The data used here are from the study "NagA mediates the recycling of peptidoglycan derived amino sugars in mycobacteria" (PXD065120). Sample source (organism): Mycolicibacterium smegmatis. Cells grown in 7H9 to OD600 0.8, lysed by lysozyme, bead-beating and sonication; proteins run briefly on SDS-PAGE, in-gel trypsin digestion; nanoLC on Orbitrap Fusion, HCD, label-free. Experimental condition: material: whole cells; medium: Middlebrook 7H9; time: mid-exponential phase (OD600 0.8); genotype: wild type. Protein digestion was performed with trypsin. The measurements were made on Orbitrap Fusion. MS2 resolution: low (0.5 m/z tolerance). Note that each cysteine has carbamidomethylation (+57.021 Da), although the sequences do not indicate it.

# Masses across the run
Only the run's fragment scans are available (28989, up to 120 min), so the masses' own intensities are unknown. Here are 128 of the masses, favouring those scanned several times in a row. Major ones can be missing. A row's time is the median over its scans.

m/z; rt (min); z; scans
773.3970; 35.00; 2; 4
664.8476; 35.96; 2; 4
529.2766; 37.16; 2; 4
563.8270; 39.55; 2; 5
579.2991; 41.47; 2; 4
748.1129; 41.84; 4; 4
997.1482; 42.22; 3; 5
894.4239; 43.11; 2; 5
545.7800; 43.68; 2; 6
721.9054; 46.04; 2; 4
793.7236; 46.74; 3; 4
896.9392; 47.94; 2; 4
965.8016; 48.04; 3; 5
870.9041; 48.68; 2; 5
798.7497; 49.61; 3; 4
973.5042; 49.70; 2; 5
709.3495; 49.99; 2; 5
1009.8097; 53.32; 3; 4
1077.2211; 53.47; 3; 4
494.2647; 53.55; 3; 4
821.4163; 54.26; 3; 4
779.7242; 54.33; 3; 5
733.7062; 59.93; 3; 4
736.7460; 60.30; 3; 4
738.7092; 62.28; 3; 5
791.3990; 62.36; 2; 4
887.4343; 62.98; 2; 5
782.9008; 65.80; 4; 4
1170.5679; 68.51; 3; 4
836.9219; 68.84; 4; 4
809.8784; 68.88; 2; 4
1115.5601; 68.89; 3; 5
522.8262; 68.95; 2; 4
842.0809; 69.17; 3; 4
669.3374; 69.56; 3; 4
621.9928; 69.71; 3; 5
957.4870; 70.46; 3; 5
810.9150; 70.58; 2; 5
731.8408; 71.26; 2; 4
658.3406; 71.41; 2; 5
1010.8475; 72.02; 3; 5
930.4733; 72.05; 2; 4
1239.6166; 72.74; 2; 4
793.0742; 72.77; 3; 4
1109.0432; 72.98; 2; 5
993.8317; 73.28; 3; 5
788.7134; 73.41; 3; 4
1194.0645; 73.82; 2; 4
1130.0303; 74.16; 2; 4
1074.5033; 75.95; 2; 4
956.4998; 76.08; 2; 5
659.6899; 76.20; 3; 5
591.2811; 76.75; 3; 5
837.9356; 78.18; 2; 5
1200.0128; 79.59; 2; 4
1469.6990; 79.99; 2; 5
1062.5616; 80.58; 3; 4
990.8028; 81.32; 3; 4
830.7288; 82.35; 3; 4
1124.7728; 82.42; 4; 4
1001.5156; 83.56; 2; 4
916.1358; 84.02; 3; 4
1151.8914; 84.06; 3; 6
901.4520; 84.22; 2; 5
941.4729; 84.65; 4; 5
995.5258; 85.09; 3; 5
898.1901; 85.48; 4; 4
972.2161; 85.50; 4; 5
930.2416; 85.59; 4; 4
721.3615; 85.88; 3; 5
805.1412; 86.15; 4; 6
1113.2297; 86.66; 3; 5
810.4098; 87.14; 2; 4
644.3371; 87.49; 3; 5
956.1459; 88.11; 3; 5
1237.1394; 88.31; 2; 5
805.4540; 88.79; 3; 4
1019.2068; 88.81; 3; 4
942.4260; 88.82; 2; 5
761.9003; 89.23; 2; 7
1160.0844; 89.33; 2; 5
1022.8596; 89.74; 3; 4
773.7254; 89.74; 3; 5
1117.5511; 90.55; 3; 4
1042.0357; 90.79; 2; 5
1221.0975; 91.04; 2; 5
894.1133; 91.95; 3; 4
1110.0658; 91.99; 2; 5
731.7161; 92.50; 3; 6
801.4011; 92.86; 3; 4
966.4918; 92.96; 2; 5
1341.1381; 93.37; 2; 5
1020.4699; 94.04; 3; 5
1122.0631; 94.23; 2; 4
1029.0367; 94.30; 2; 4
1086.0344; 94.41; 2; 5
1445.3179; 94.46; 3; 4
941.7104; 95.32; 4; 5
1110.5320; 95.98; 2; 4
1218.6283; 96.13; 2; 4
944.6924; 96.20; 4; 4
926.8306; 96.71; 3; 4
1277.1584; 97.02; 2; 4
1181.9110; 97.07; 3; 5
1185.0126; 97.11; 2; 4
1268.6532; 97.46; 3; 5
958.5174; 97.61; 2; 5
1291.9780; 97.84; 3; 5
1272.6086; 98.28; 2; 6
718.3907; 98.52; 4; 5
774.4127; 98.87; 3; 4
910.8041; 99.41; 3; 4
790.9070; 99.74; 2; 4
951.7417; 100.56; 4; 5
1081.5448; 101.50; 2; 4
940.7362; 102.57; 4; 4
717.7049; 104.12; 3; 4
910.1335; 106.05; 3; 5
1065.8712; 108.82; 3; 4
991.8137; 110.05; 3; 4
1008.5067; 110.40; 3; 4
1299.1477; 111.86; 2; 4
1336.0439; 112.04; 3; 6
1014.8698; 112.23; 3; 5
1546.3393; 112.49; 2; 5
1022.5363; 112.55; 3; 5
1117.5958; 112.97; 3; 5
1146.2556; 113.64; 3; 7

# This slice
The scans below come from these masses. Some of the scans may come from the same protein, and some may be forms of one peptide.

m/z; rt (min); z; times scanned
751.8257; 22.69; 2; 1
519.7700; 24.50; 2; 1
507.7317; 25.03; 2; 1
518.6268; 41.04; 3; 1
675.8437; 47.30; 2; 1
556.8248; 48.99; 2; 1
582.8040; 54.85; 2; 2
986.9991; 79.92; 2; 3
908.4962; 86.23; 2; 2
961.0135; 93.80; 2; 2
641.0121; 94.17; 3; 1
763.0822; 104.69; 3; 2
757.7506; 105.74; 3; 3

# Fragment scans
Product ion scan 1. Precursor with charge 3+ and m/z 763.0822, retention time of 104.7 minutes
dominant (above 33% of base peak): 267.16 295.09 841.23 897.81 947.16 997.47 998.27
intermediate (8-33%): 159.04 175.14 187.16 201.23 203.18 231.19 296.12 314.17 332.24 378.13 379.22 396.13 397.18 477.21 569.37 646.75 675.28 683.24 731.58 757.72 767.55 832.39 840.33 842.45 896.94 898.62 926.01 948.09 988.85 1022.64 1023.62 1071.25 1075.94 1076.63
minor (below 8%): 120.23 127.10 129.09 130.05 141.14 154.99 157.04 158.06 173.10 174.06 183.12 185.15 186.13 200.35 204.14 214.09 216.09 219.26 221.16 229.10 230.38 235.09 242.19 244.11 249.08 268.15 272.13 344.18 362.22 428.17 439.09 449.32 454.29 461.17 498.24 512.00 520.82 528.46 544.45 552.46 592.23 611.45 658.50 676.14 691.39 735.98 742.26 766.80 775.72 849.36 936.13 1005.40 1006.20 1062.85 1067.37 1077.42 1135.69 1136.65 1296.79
Assignment: M[Oxidation]FTVLFALGRLPGWIAHWR
Reliability: secure
From: Citrate synthase (gltA, A0R417)
Marked peaks: 175.14 [y1], 498.24 [y3], 569.37 [y4], 1022.64 [y8], 1135.69 [y9], 646.75 [y10^2+], 675.28 [y11^2+], 731.58 [y12^2+], 840.33 [y14^2+], 896.94 [y15^2+], 997.47 [y17^2+], 295.09 [b2], 396.13 [b3], 157.04 [y1-H2O], 158.06 [y1-NH3], 344.18 [y2-NH3], 477.21 [b4-H2O], 267.16 [a2], 378.13 [b3-H2O or b6^2+], 159.04 [imm(W)], 1136.65 [y9 iso1]

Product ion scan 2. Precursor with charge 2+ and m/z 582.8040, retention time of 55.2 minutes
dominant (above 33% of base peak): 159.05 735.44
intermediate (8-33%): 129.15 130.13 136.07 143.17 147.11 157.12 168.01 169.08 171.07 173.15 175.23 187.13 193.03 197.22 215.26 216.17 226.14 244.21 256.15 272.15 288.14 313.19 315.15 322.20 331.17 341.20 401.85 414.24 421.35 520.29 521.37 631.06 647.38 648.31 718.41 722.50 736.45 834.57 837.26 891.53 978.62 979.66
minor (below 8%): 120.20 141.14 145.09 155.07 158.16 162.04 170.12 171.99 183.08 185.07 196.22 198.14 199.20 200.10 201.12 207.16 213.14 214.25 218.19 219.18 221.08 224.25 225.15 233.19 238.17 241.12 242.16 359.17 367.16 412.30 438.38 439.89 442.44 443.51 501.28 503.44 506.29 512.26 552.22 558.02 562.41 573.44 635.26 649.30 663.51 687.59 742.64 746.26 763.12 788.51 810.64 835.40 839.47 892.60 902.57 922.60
Assignment: DASGVSQVVFR
Reliability: secure
From: Aspartate--tRNA(Asp/Asn) ligase (aspS, A0QWN3)
Marked peaks: 175.23 [y1], 322.20 [y2], 421.35 [y3], 520.29 [y4], 648.31 [y5], 735.44 [y6], 834.57 [y7], 891.53 [y8], 978.62 [y9], 187.13 [b2], 331.17 [b4], 157.12 [y1-H2O], 718.41 [y6-NH3], 256.15 [b3-H2O], 313.19 [b4-H2O], 412.30 [b5-H2O], 159.05 [a2], 120.20 [imm(F)], 649.30 [y5 iso1], 736.45 [y6 iso1], 835.40 [y7 iso1], 892.60 [y8 iso1], 979.66 [y9 iso1]

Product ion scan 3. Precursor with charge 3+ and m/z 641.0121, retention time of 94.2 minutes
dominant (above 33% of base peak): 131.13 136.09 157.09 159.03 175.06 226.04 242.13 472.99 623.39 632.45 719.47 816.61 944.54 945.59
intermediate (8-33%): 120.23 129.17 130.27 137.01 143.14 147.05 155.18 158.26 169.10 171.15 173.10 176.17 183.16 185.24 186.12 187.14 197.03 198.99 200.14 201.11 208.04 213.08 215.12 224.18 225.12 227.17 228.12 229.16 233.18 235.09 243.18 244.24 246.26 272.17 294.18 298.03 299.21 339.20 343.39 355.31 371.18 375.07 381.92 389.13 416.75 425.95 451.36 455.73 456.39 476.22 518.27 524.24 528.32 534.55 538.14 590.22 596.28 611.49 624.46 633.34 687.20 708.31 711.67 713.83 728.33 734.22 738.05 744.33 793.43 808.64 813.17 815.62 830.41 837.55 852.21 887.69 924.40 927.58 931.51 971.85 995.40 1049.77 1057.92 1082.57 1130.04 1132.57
Assignment: LQPGSFYALPQSPQLFK
Reliability: secure
From: Aspartate--tRNA(Asp/Asn) ligase (aspS, A0QWN3)
Marked peaks: 147.05 [y1], 294.18 [y2], 632.45 [y5], 719.47 [y6], 944.54 [y8], 472.99 [y8^2+], 242.13 [b2], 339.20 [b3], 793.43 [b7], 518.27 [y4-NH3], 830.41 [y7-NH3], 224.18 [b2-H2O], 225.12 [b2-NH3], 120.23 [imm(F)], 136.09 [imm(Y)], 633.34 [y5 iso1], 945.59 [y8 iso1]

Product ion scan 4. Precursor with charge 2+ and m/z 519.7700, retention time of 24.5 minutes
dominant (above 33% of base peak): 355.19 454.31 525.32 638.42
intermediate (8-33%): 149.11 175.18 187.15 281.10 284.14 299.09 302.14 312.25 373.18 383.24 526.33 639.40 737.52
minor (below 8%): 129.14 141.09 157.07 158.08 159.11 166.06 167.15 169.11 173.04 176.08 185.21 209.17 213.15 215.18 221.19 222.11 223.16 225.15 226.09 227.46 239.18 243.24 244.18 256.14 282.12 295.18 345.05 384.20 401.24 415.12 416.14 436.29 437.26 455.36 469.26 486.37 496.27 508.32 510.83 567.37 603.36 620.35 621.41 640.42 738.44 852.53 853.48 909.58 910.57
Assignment: EGDVLAAAHR
Reliability: secure
From: Aspartate--tRNA(Asp/Asn) ligase (aspS, A0QWN3)
Marked peaks: 175.18 [y1], 312.25 [y2], 383.24 [y3], 454.31 [y4], 525.32 [y5], 638.42 [y6], 737.52 [y7], 852.53 [y8], 909.58 [y9], 187.15 [b2], 302.14 [b3], 401.24 [b4], 157.07 [y1-H2O], 295.18 [y2-NH3], 436.29 [y4-H2O], 437.26 [y4-NH3], 508.32 [y5-NH3], 621.41 [y6-NH3], 169.11 [b2-H2O], 284.14 [b3-H2O], 496.27 [b5-H2O], 567.37 [b6-H2O], 373.18 [a4], 510.83 [prec-H2O^2+], 526.33 [y5 iso1], 639.40 [y6 iso1], 738.44 [y7 iso1], 853.48 [y8 iso1], 910.57 [y9 iso1]

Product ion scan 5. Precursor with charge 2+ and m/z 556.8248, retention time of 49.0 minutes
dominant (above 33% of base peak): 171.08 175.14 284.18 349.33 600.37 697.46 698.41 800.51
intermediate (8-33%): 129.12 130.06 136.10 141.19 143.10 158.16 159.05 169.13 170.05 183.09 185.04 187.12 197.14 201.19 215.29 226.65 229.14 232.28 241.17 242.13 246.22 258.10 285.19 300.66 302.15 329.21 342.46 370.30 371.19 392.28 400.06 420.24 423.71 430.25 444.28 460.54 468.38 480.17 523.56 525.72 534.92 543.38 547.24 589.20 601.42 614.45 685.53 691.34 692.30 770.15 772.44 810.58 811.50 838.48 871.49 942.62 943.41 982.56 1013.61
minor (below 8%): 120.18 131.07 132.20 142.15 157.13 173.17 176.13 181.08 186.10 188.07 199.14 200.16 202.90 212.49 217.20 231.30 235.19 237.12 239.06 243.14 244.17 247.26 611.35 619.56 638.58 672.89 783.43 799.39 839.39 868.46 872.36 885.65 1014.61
Assignment: VAAADAALLAAR
Reliability: secure
From: Acyl-CoA dehydrogenase (MSMEG_6015, A0R501)
Marked peaks: 175.14 [y1], 246.22 [y2], 430.25 [y4], 543.38 [y5], 614.45 [y6], 685.53 [y7], 800.51 [y8], 871.49 [y9], 942.62 [y10], 1013.61 [y11], 171.08 [b2], 242.13 [b3], 157.13 [y1-H2O], 158.16 [y1-NH3], 229.14 [y2-NH3], 783.43 [y8-NH3], 143.10 [a2], 872.36 [y9 iso1], 1014.61 [y11 iso1]

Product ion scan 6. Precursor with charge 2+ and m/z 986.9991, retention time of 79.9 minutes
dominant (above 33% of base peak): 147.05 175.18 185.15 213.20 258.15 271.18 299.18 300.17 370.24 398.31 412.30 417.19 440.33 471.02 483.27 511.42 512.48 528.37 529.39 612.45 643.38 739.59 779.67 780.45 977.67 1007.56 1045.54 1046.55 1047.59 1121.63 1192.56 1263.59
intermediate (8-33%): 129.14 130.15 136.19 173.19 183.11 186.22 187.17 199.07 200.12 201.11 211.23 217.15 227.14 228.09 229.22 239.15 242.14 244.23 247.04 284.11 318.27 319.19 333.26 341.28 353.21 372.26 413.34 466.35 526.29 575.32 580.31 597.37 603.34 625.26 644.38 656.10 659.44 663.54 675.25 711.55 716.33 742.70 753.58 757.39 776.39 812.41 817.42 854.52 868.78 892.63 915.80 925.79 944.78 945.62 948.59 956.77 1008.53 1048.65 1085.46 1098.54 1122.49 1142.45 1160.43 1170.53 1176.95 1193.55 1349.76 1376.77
Assignment: INPSGGALAANPMFSAGLER
Reliability: secure
From: Lipid transfer protein or keto acyl-CoA thiolase Ltp4 (MSMEI_5762, I7GF46)
Marked peaks: 175.18 [y1], 417.19 [y3], 1007.56 [y9], 1121.63 [y10], 1192.56 [y11], 1263.59 [y12], 1376.77 [y13], 228.09 [b2], 412.30 [b4], 526.29 [b6], 597.37 [b7], 580.31 [b7-NH3], 948.59 [b11-H2O], 1045.54 [b12-H2O], 1008.53 [y9 iso1], 1122.49 [y10 iso1], 1193.55 [y11 iso1]

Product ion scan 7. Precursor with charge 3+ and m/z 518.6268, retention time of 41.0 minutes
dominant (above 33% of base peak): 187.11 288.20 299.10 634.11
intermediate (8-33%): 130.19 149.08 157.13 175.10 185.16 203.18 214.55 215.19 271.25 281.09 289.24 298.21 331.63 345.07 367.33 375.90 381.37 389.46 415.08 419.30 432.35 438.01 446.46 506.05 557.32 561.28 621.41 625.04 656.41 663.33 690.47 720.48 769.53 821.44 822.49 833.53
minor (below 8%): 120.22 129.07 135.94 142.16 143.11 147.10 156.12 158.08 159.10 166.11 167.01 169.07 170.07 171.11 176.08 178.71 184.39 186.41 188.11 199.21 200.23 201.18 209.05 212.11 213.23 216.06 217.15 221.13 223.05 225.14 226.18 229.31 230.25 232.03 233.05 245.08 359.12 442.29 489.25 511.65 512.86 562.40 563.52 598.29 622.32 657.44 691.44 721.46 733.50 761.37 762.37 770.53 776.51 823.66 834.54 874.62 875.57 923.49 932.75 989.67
Assignment: RRDHGGVIFIDLR
Reliability: secure
From: Aspartate--tRNA(Asp/Asn) ligase (aspS, A0QWN3)
Marked peaks: 175.10 [y1], 288.20 [y2], 663.33 [y5], 776.51 [y6], 875.57 [y7], 932.75 [y8], 989.67 [y9], 621.41 [y11^2+], 214.55 [b3^2+], 446.46 [b8^2+], 634.11 [b11^2+], 271.25 [y2-NH3], 625.04 [b11-H2O^2+], 129.07 [a1], 157.13 [y1-H2O or b2^2+], 690.47 [b12^2+ or y12-H2O^2+], 120.22 [imm(F)]

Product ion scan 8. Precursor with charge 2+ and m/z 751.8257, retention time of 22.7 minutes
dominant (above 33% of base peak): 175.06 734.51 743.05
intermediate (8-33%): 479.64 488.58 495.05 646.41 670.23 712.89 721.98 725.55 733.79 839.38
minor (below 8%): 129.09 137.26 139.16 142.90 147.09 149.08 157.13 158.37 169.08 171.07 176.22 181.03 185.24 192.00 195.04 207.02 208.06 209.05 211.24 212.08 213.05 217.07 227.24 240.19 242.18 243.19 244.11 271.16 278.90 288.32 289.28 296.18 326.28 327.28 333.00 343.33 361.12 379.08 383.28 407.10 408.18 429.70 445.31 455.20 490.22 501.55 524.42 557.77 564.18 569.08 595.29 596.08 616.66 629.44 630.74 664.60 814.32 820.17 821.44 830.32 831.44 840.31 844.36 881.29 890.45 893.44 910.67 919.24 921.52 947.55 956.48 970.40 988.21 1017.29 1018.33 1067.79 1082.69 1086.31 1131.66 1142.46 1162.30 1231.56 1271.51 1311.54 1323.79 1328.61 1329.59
Assignment: CYRDEDFRADR
Reliability: probable
From: Aspartate--tRNA(Asp/Asn) ligase (aspS, A0QWN3)
Marked peaks: 175.06 [y1], 595.29 [b4], 839.38 [b6], 1142.46 [b8], 1328.61 [b10], 157.13 [y1-H2O], 343.33 [y3-H2O], 646.41 [y5-H2O], 890.45 [y7-H2O], 821.44 [b6-H2O], 1311.54 [b10-NH3], 296.18 [a2], 743.05 [prec-H2O^2+], 840.31 [b6 iso1], 1329.59 [b10 iso1]

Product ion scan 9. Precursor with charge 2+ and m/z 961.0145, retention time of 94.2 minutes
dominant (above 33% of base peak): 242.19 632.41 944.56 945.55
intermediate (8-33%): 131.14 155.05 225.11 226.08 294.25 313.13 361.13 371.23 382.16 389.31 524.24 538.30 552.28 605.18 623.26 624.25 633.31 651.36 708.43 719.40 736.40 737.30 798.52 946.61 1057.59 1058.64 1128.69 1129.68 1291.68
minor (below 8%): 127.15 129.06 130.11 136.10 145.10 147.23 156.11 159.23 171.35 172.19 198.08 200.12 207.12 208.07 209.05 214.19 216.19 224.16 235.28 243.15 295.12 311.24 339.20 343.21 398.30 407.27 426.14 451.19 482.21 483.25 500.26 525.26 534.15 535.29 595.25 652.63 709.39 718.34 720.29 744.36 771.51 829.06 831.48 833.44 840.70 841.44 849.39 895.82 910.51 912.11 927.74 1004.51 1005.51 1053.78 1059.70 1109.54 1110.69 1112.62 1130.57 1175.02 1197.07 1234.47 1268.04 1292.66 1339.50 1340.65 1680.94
The same neutral mass as scan 3, at another charge and at about the same time. Recurring here: scan 3's b2, b3, y1, y2, y5, y6 and y8.
Assignment: LQPGSFYALPQSPQLFK
Reliability: secure
From: Aspartate--tRNA(Asp/Asn) ligase (aspS, A0QWN3)
Marked peaks: 147.23 [y1], 294.25 [y2], 407.27 [y3], 632.41 [y5], 719.40 [y6], 944.56 [y8], 1057.59 [y9], 1128.69 [y10], 1291.68 [y11], 840.70 [y15^2+], 242.19 [b2], 339.20 [b3], 483.25 [b5], 129.06 [y1-H2O], 130.11 [y1-NH3], 389.31 [y3-H2O], 1110.69 [y10-H2O], 831.48 [y15-H2O^2+], 224.16 [b2-H2O], 225.11 [b2-NH3], 214.19 [a2], 311.24 [a3], 136.10 [imm(Y)], 633.31 [y5 iso1], 720.29 [y6 iso1], 945.55 [y8 iso1], 1058.64 [y9 iso1], 1292.66 [y11 iso1]

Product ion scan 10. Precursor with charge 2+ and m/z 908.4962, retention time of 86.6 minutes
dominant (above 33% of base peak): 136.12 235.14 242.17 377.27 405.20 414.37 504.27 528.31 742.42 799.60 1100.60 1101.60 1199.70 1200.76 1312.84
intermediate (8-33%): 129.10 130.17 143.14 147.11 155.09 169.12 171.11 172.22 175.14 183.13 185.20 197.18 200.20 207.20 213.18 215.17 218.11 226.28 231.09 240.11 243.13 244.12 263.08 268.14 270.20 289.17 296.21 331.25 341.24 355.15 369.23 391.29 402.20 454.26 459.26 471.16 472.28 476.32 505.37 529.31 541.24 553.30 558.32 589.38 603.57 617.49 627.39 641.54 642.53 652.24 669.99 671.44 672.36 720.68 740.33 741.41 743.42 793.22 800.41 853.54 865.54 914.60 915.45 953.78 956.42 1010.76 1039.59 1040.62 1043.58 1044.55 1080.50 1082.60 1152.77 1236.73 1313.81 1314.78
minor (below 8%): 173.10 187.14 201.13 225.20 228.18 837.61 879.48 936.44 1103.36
Assignment: GLAYVLVGEDGTLGGPVAK
Reliability: secure
From: Aspartate--tRNA(Asp/Asn) ligase (aspS, A0QWN3)
Marked peaks: 147.11 [y1], 218.11 [y2], 414.37 [y4], 471.16 [y5], 528.31 [y6], 641.54 [y7], 742.42 [y8], 799.60 [y9], 914.60 [y10], 1043.58 [y11], 1100.60 [y12], 1199.70 [y13], 1312.84 [y14], 171.11 [b2], 242.17 [b3], 405.20 [b4], 504.27 [b5], 617.49 [b6], 129.10 [y1-H2O], 200.20 [y2-H2O], 454.26 [y5-NH3], 1082.60 [y12-H2O], 225.20 [b3-NH3], 143.14 [a2], 377.27 [a4], 476.32 [a5], 589.38 [a6], 136.12 [imm(Y)], 472.28 [y5 iso1], 529.31 [y6 iso1], 642.53 [y7 iso1], 743.42 [y8 iso1], 800.41 [y9 iso1], 915.45 [y10 iso1], 1101.60 [y12 iso1], 1200.76 [y13 iso1], 1313.81 [y14 iso1]

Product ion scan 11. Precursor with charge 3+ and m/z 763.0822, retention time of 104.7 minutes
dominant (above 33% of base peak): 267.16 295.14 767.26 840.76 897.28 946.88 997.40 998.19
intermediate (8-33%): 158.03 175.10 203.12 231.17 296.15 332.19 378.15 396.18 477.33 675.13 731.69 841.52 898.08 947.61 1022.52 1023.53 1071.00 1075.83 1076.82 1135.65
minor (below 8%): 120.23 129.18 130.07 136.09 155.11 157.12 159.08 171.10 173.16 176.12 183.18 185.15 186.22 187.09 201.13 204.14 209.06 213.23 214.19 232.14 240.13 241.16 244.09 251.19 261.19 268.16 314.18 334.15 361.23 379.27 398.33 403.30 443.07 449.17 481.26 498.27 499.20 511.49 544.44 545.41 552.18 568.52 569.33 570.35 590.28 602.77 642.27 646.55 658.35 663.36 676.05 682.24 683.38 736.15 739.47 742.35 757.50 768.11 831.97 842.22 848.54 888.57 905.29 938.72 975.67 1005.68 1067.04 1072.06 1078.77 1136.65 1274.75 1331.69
Same precursor as scan 1 and at about the same time. The peaks in common include that scan's y8, y9, y10^2+, y11^2+, y12^2+, y14^2+, y15^2+ and y17^2+.
Assignment: M[Oxidation]FTVLFALGRLPGWIAHWR
Reliability: secure
From: Citrate synthase (gltA, A0R417)
Marked peaks: 175.10 [y1], 361.23 [y2], 498.27 [y3], 569.33 [y4], 1022.52 [y8], 1135.65 [y9], 646.55 [y10^2+], 675.13 [y11^2+], 731.69 [y12^2+], 767.26 [y13^2+], 840.76 [y14^2+], 897.28 [y15^2+], 946.88 [y16^2+], 997.40 [y17^2+], 1071.00 [y18^2+], 295.14 [b2], 396.18 [b3], 157.12 [y1-H2O], 158.03 [y1-NH3], 477.33 [b4-H2O], 590.28 [b5-H2O], 267.16 [a2], 378.15 [b3-H2O or b6^2+], 570.35 [y4 iso1], 1136.65 [y9 iso1]

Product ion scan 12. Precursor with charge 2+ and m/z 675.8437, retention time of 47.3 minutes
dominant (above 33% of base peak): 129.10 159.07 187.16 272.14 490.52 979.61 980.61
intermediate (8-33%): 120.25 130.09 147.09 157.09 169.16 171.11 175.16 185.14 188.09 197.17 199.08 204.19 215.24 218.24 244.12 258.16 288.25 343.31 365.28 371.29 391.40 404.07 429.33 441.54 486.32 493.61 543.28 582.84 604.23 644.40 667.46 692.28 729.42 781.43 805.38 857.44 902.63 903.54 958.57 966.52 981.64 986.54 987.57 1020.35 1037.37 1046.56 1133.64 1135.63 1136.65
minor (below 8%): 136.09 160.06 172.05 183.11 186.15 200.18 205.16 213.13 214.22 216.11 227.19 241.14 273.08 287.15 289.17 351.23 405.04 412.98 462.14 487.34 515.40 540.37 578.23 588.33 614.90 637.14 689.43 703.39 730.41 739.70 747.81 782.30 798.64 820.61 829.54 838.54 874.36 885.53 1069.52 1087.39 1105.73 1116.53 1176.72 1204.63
Assignment: RTLDGWQEFAK
Reliability: secure
From: Aspartate--tRNA(Asp/Asn) ligase (aspS, A0QWN3)
Marked peaks: 147.09 [y1], 218.24 [y2], 365.28 [y3], 258.16 [b2], 371.29 [b3], 486.32 [b4], 543.28 [b5], 272.14 [b5^2+], 729.42 [b6], 857.44 [b7], 429.33 [b7^2+], 986.54 [b8], 1133.64 [b9], 1204.63 [b10], 241.14 [b2-NH3], 1116.53 [b9-NH3], 129.10 [a1], 343.31 [a3], 515.40 [a5], 829.54 [a7], 958.57 [a8], 120.25 [imm(F)], 159.07 [imm(W)], 487.34 [b4 iso1], 730.41 [b6 iso1], 987.57 [b8 iso1]

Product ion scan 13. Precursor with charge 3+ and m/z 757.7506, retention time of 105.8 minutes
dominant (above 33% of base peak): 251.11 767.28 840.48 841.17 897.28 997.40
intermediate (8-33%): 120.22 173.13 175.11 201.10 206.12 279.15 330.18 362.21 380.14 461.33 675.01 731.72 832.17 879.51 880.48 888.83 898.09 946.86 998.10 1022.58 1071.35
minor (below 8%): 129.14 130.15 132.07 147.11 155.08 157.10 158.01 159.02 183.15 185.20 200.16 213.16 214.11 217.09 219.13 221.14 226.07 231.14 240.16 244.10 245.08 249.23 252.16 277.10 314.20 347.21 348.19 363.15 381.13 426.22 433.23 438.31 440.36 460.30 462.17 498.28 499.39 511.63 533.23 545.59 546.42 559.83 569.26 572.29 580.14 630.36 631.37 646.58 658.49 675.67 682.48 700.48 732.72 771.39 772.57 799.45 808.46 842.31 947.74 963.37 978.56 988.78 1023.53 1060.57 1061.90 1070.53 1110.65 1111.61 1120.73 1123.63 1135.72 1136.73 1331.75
Relative to scan 1, this peptide measures about 15.99 Da lighter. Shared peaks include scan 1's y8, y9, y10^2+, y11^2+, y12^2+, y14^2+, y15^2+ and y17^2+. Moved by the same mass: that scan's b2 to 279.15, b3 to 380.14.
Assignment: MFTVLFALGRLPGWIAHWR
Reliability: secure
From: Citrate synthase (gltA, A0R417)
Marked peaks: 175.11 [y1], 498.28 [y3], 569.26 [y4], 682.48 [y5], 1022.58 [y8], 1135.72 [y9], 646.58 [y10^2+], 675.01 [y11^2+], 731.72 [y12^2+], 767.28 [y13^2+], 840.48 [y14^2+], 897.28 [y15^2+], 946.86 [y16^2+], 997.40 [y17^2+], 279.15 [b2], 380.14 [b3], 362.21 [b3-H2O], 461.33 [b4-H2O], 251.11 [a2], 120.22 [imm(F)], 363.15 [b3-H2O iso1], 381.13 [b3 iso1], 462.17 [b4-H2O iso1], 1023.53 [y8 iso1]

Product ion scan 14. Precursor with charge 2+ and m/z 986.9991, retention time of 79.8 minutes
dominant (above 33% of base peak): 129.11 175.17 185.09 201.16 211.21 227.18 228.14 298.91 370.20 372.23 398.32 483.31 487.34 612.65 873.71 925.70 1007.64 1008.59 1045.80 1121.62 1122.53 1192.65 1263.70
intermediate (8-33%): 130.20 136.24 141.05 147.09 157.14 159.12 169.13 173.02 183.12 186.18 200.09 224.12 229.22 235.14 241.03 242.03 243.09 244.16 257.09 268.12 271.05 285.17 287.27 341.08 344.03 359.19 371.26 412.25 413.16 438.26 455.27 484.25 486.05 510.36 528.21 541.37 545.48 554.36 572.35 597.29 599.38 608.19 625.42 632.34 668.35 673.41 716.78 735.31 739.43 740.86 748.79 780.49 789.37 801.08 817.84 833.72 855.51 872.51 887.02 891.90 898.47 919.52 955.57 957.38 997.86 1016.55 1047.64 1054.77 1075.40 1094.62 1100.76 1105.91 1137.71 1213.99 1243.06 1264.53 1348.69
The same precursor as scan 6 and at about the same time. Shared peaks include that scan's b2, b4, b7, y1, y9, y10, y11 and y12.
Assignment: INPSGGALAANPMFSAGLER
Reliability: secure
From: Lipid transfer protein or keto acyl-CoA thiolase Ltp4 (MSMEI_5762, I7GF46)
Marked peaks: 175.17 [y1], 545.48 [y5], 1007.64 [y9], 1121.62 [y10], 1192.65 [y11], 1263.70 [y12], 873.71 [y18^2+], 228.14 [b2], 412.25 [b4], 597.29 [b7], 157.14 [y1-H2O], 211.21 [b2-NH3], 632.34 [y6 or y12^2+], 1008.59 [y9 iso1], 1122.53 [y10 iso1], 1264.53 [y12 iso1]

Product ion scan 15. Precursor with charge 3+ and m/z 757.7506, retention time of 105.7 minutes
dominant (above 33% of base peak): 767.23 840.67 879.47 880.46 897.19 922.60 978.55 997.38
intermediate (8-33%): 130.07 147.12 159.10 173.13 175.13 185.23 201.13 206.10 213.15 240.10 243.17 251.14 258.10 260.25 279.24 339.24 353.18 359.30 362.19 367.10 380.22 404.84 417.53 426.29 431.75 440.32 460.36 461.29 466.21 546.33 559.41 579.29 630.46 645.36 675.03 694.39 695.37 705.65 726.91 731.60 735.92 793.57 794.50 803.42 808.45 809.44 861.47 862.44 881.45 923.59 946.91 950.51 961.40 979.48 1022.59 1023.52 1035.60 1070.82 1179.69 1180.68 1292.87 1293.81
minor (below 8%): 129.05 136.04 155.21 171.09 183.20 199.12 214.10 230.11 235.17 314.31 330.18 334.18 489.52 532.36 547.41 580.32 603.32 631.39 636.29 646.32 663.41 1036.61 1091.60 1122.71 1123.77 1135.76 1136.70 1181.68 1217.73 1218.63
The same precursor as scan 13 and at about the same time. The peaks in common include scan 13's y9, y11^2+, y12^2+, y13^2+, y14^2+, y15^2+, y16^2+ and y17^2+.
Assignment: MFTVLFALGRLPGWIAHWR
Reliability: secure
From: Citrate synthase (gltA, A0R417)
Marked peaks: 175.13 [y1], 1022.59 [y8], 1135.76 [y9], 675.03 [y11^2+], 731.60 [y12^2+], 767.23 [y13^2+], 840.67 [y14^2+], 897.19 [y15^2+], 946.91 [y16^2+], 997.38 [y17^2+], 1070.82 [y18^2+], 279.24 [b2], 380.22 [b3], 1136.70 [b10], 362.19 [b3-H2O], 251.14 [a2], 159.10 [imm(W)], 1023.52 [y8 iso1]

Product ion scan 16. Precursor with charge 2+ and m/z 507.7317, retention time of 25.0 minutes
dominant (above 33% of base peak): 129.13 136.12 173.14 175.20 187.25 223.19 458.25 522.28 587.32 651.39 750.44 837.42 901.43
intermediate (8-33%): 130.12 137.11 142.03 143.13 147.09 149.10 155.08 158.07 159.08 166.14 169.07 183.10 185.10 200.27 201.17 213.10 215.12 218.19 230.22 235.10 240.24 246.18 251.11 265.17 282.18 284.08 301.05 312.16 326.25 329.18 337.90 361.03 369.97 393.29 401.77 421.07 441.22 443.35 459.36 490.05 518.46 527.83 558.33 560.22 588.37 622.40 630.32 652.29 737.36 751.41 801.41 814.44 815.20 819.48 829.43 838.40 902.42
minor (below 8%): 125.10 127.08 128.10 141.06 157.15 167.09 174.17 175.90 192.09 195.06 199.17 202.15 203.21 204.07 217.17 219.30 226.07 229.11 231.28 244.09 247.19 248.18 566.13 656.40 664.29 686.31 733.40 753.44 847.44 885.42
Assignment: ISYEEAM[Oxidation]R
Reliability: secure
From: Aspartate--tRNA(Asp/Asn) ligase (aspS, A0QWN3)
Marked peaks: 175.20 [y1], 393.29 [y3], 522.28 [y4], 651.39 [y5], 326.25 [y5^2+], 814.44 [y6], 901.43 [y7], 201.17 [b2], 622.40 [b5], 157.15 [y1-H2O], 183.10 [b2-H2O], 173.14 [a2], 136.12 [imm(Y)], 652.29 [y5 iso1], 902.42 [y7 iso1]

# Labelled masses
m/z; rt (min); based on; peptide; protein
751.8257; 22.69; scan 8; CYRDEDFRADR; aspS
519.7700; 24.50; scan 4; EGDVLAAAHR; aspS
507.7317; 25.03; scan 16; ISYEEAM[Oxidation]R; aspS
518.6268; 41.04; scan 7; RRDHGGVIFIDLR; aspS
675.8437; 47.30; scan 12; RTLDGWQEFAK; aspS
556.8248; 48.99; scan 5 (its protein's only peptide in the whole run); VAAADAALLAAR; Acyl-CoA dehydrogenase (A0R501) (rests on one peptide)
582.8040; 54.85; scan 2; DASGVSQVVFR; aspS
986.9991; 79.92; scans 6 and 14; INPSGGALAANPMFSAGLER; Lipid transfer protein or keto acyl-CoA thiolase Ltp4 (I7GF46)
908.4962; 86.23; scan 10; GLAYVLVGEDGTLGGPVAK; aspS
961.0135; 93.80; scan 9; LQPGSFYALPQSPQLFK; aspS
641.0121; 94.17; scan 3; LQPGSFYALPQSPQLFK; aspS
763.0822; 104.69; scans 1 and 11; M[Oxidation]FTVLFALGRLPGWIAHWR; gltA
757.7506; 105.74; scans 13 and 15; MFTVLFALGRLPGWIAHWR; gltA

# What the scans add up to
- Scans 2, 3, 4, 7, 8, 9, 10, 12 and 16: 8 peptides of Aspartate--tRNA(Asp/Asn) ligase (aspS, A0QWN3). These scans cover residues 28-61, 181-197, 214-224, 269-276, 325-335 and 341-359 of its 598 residues.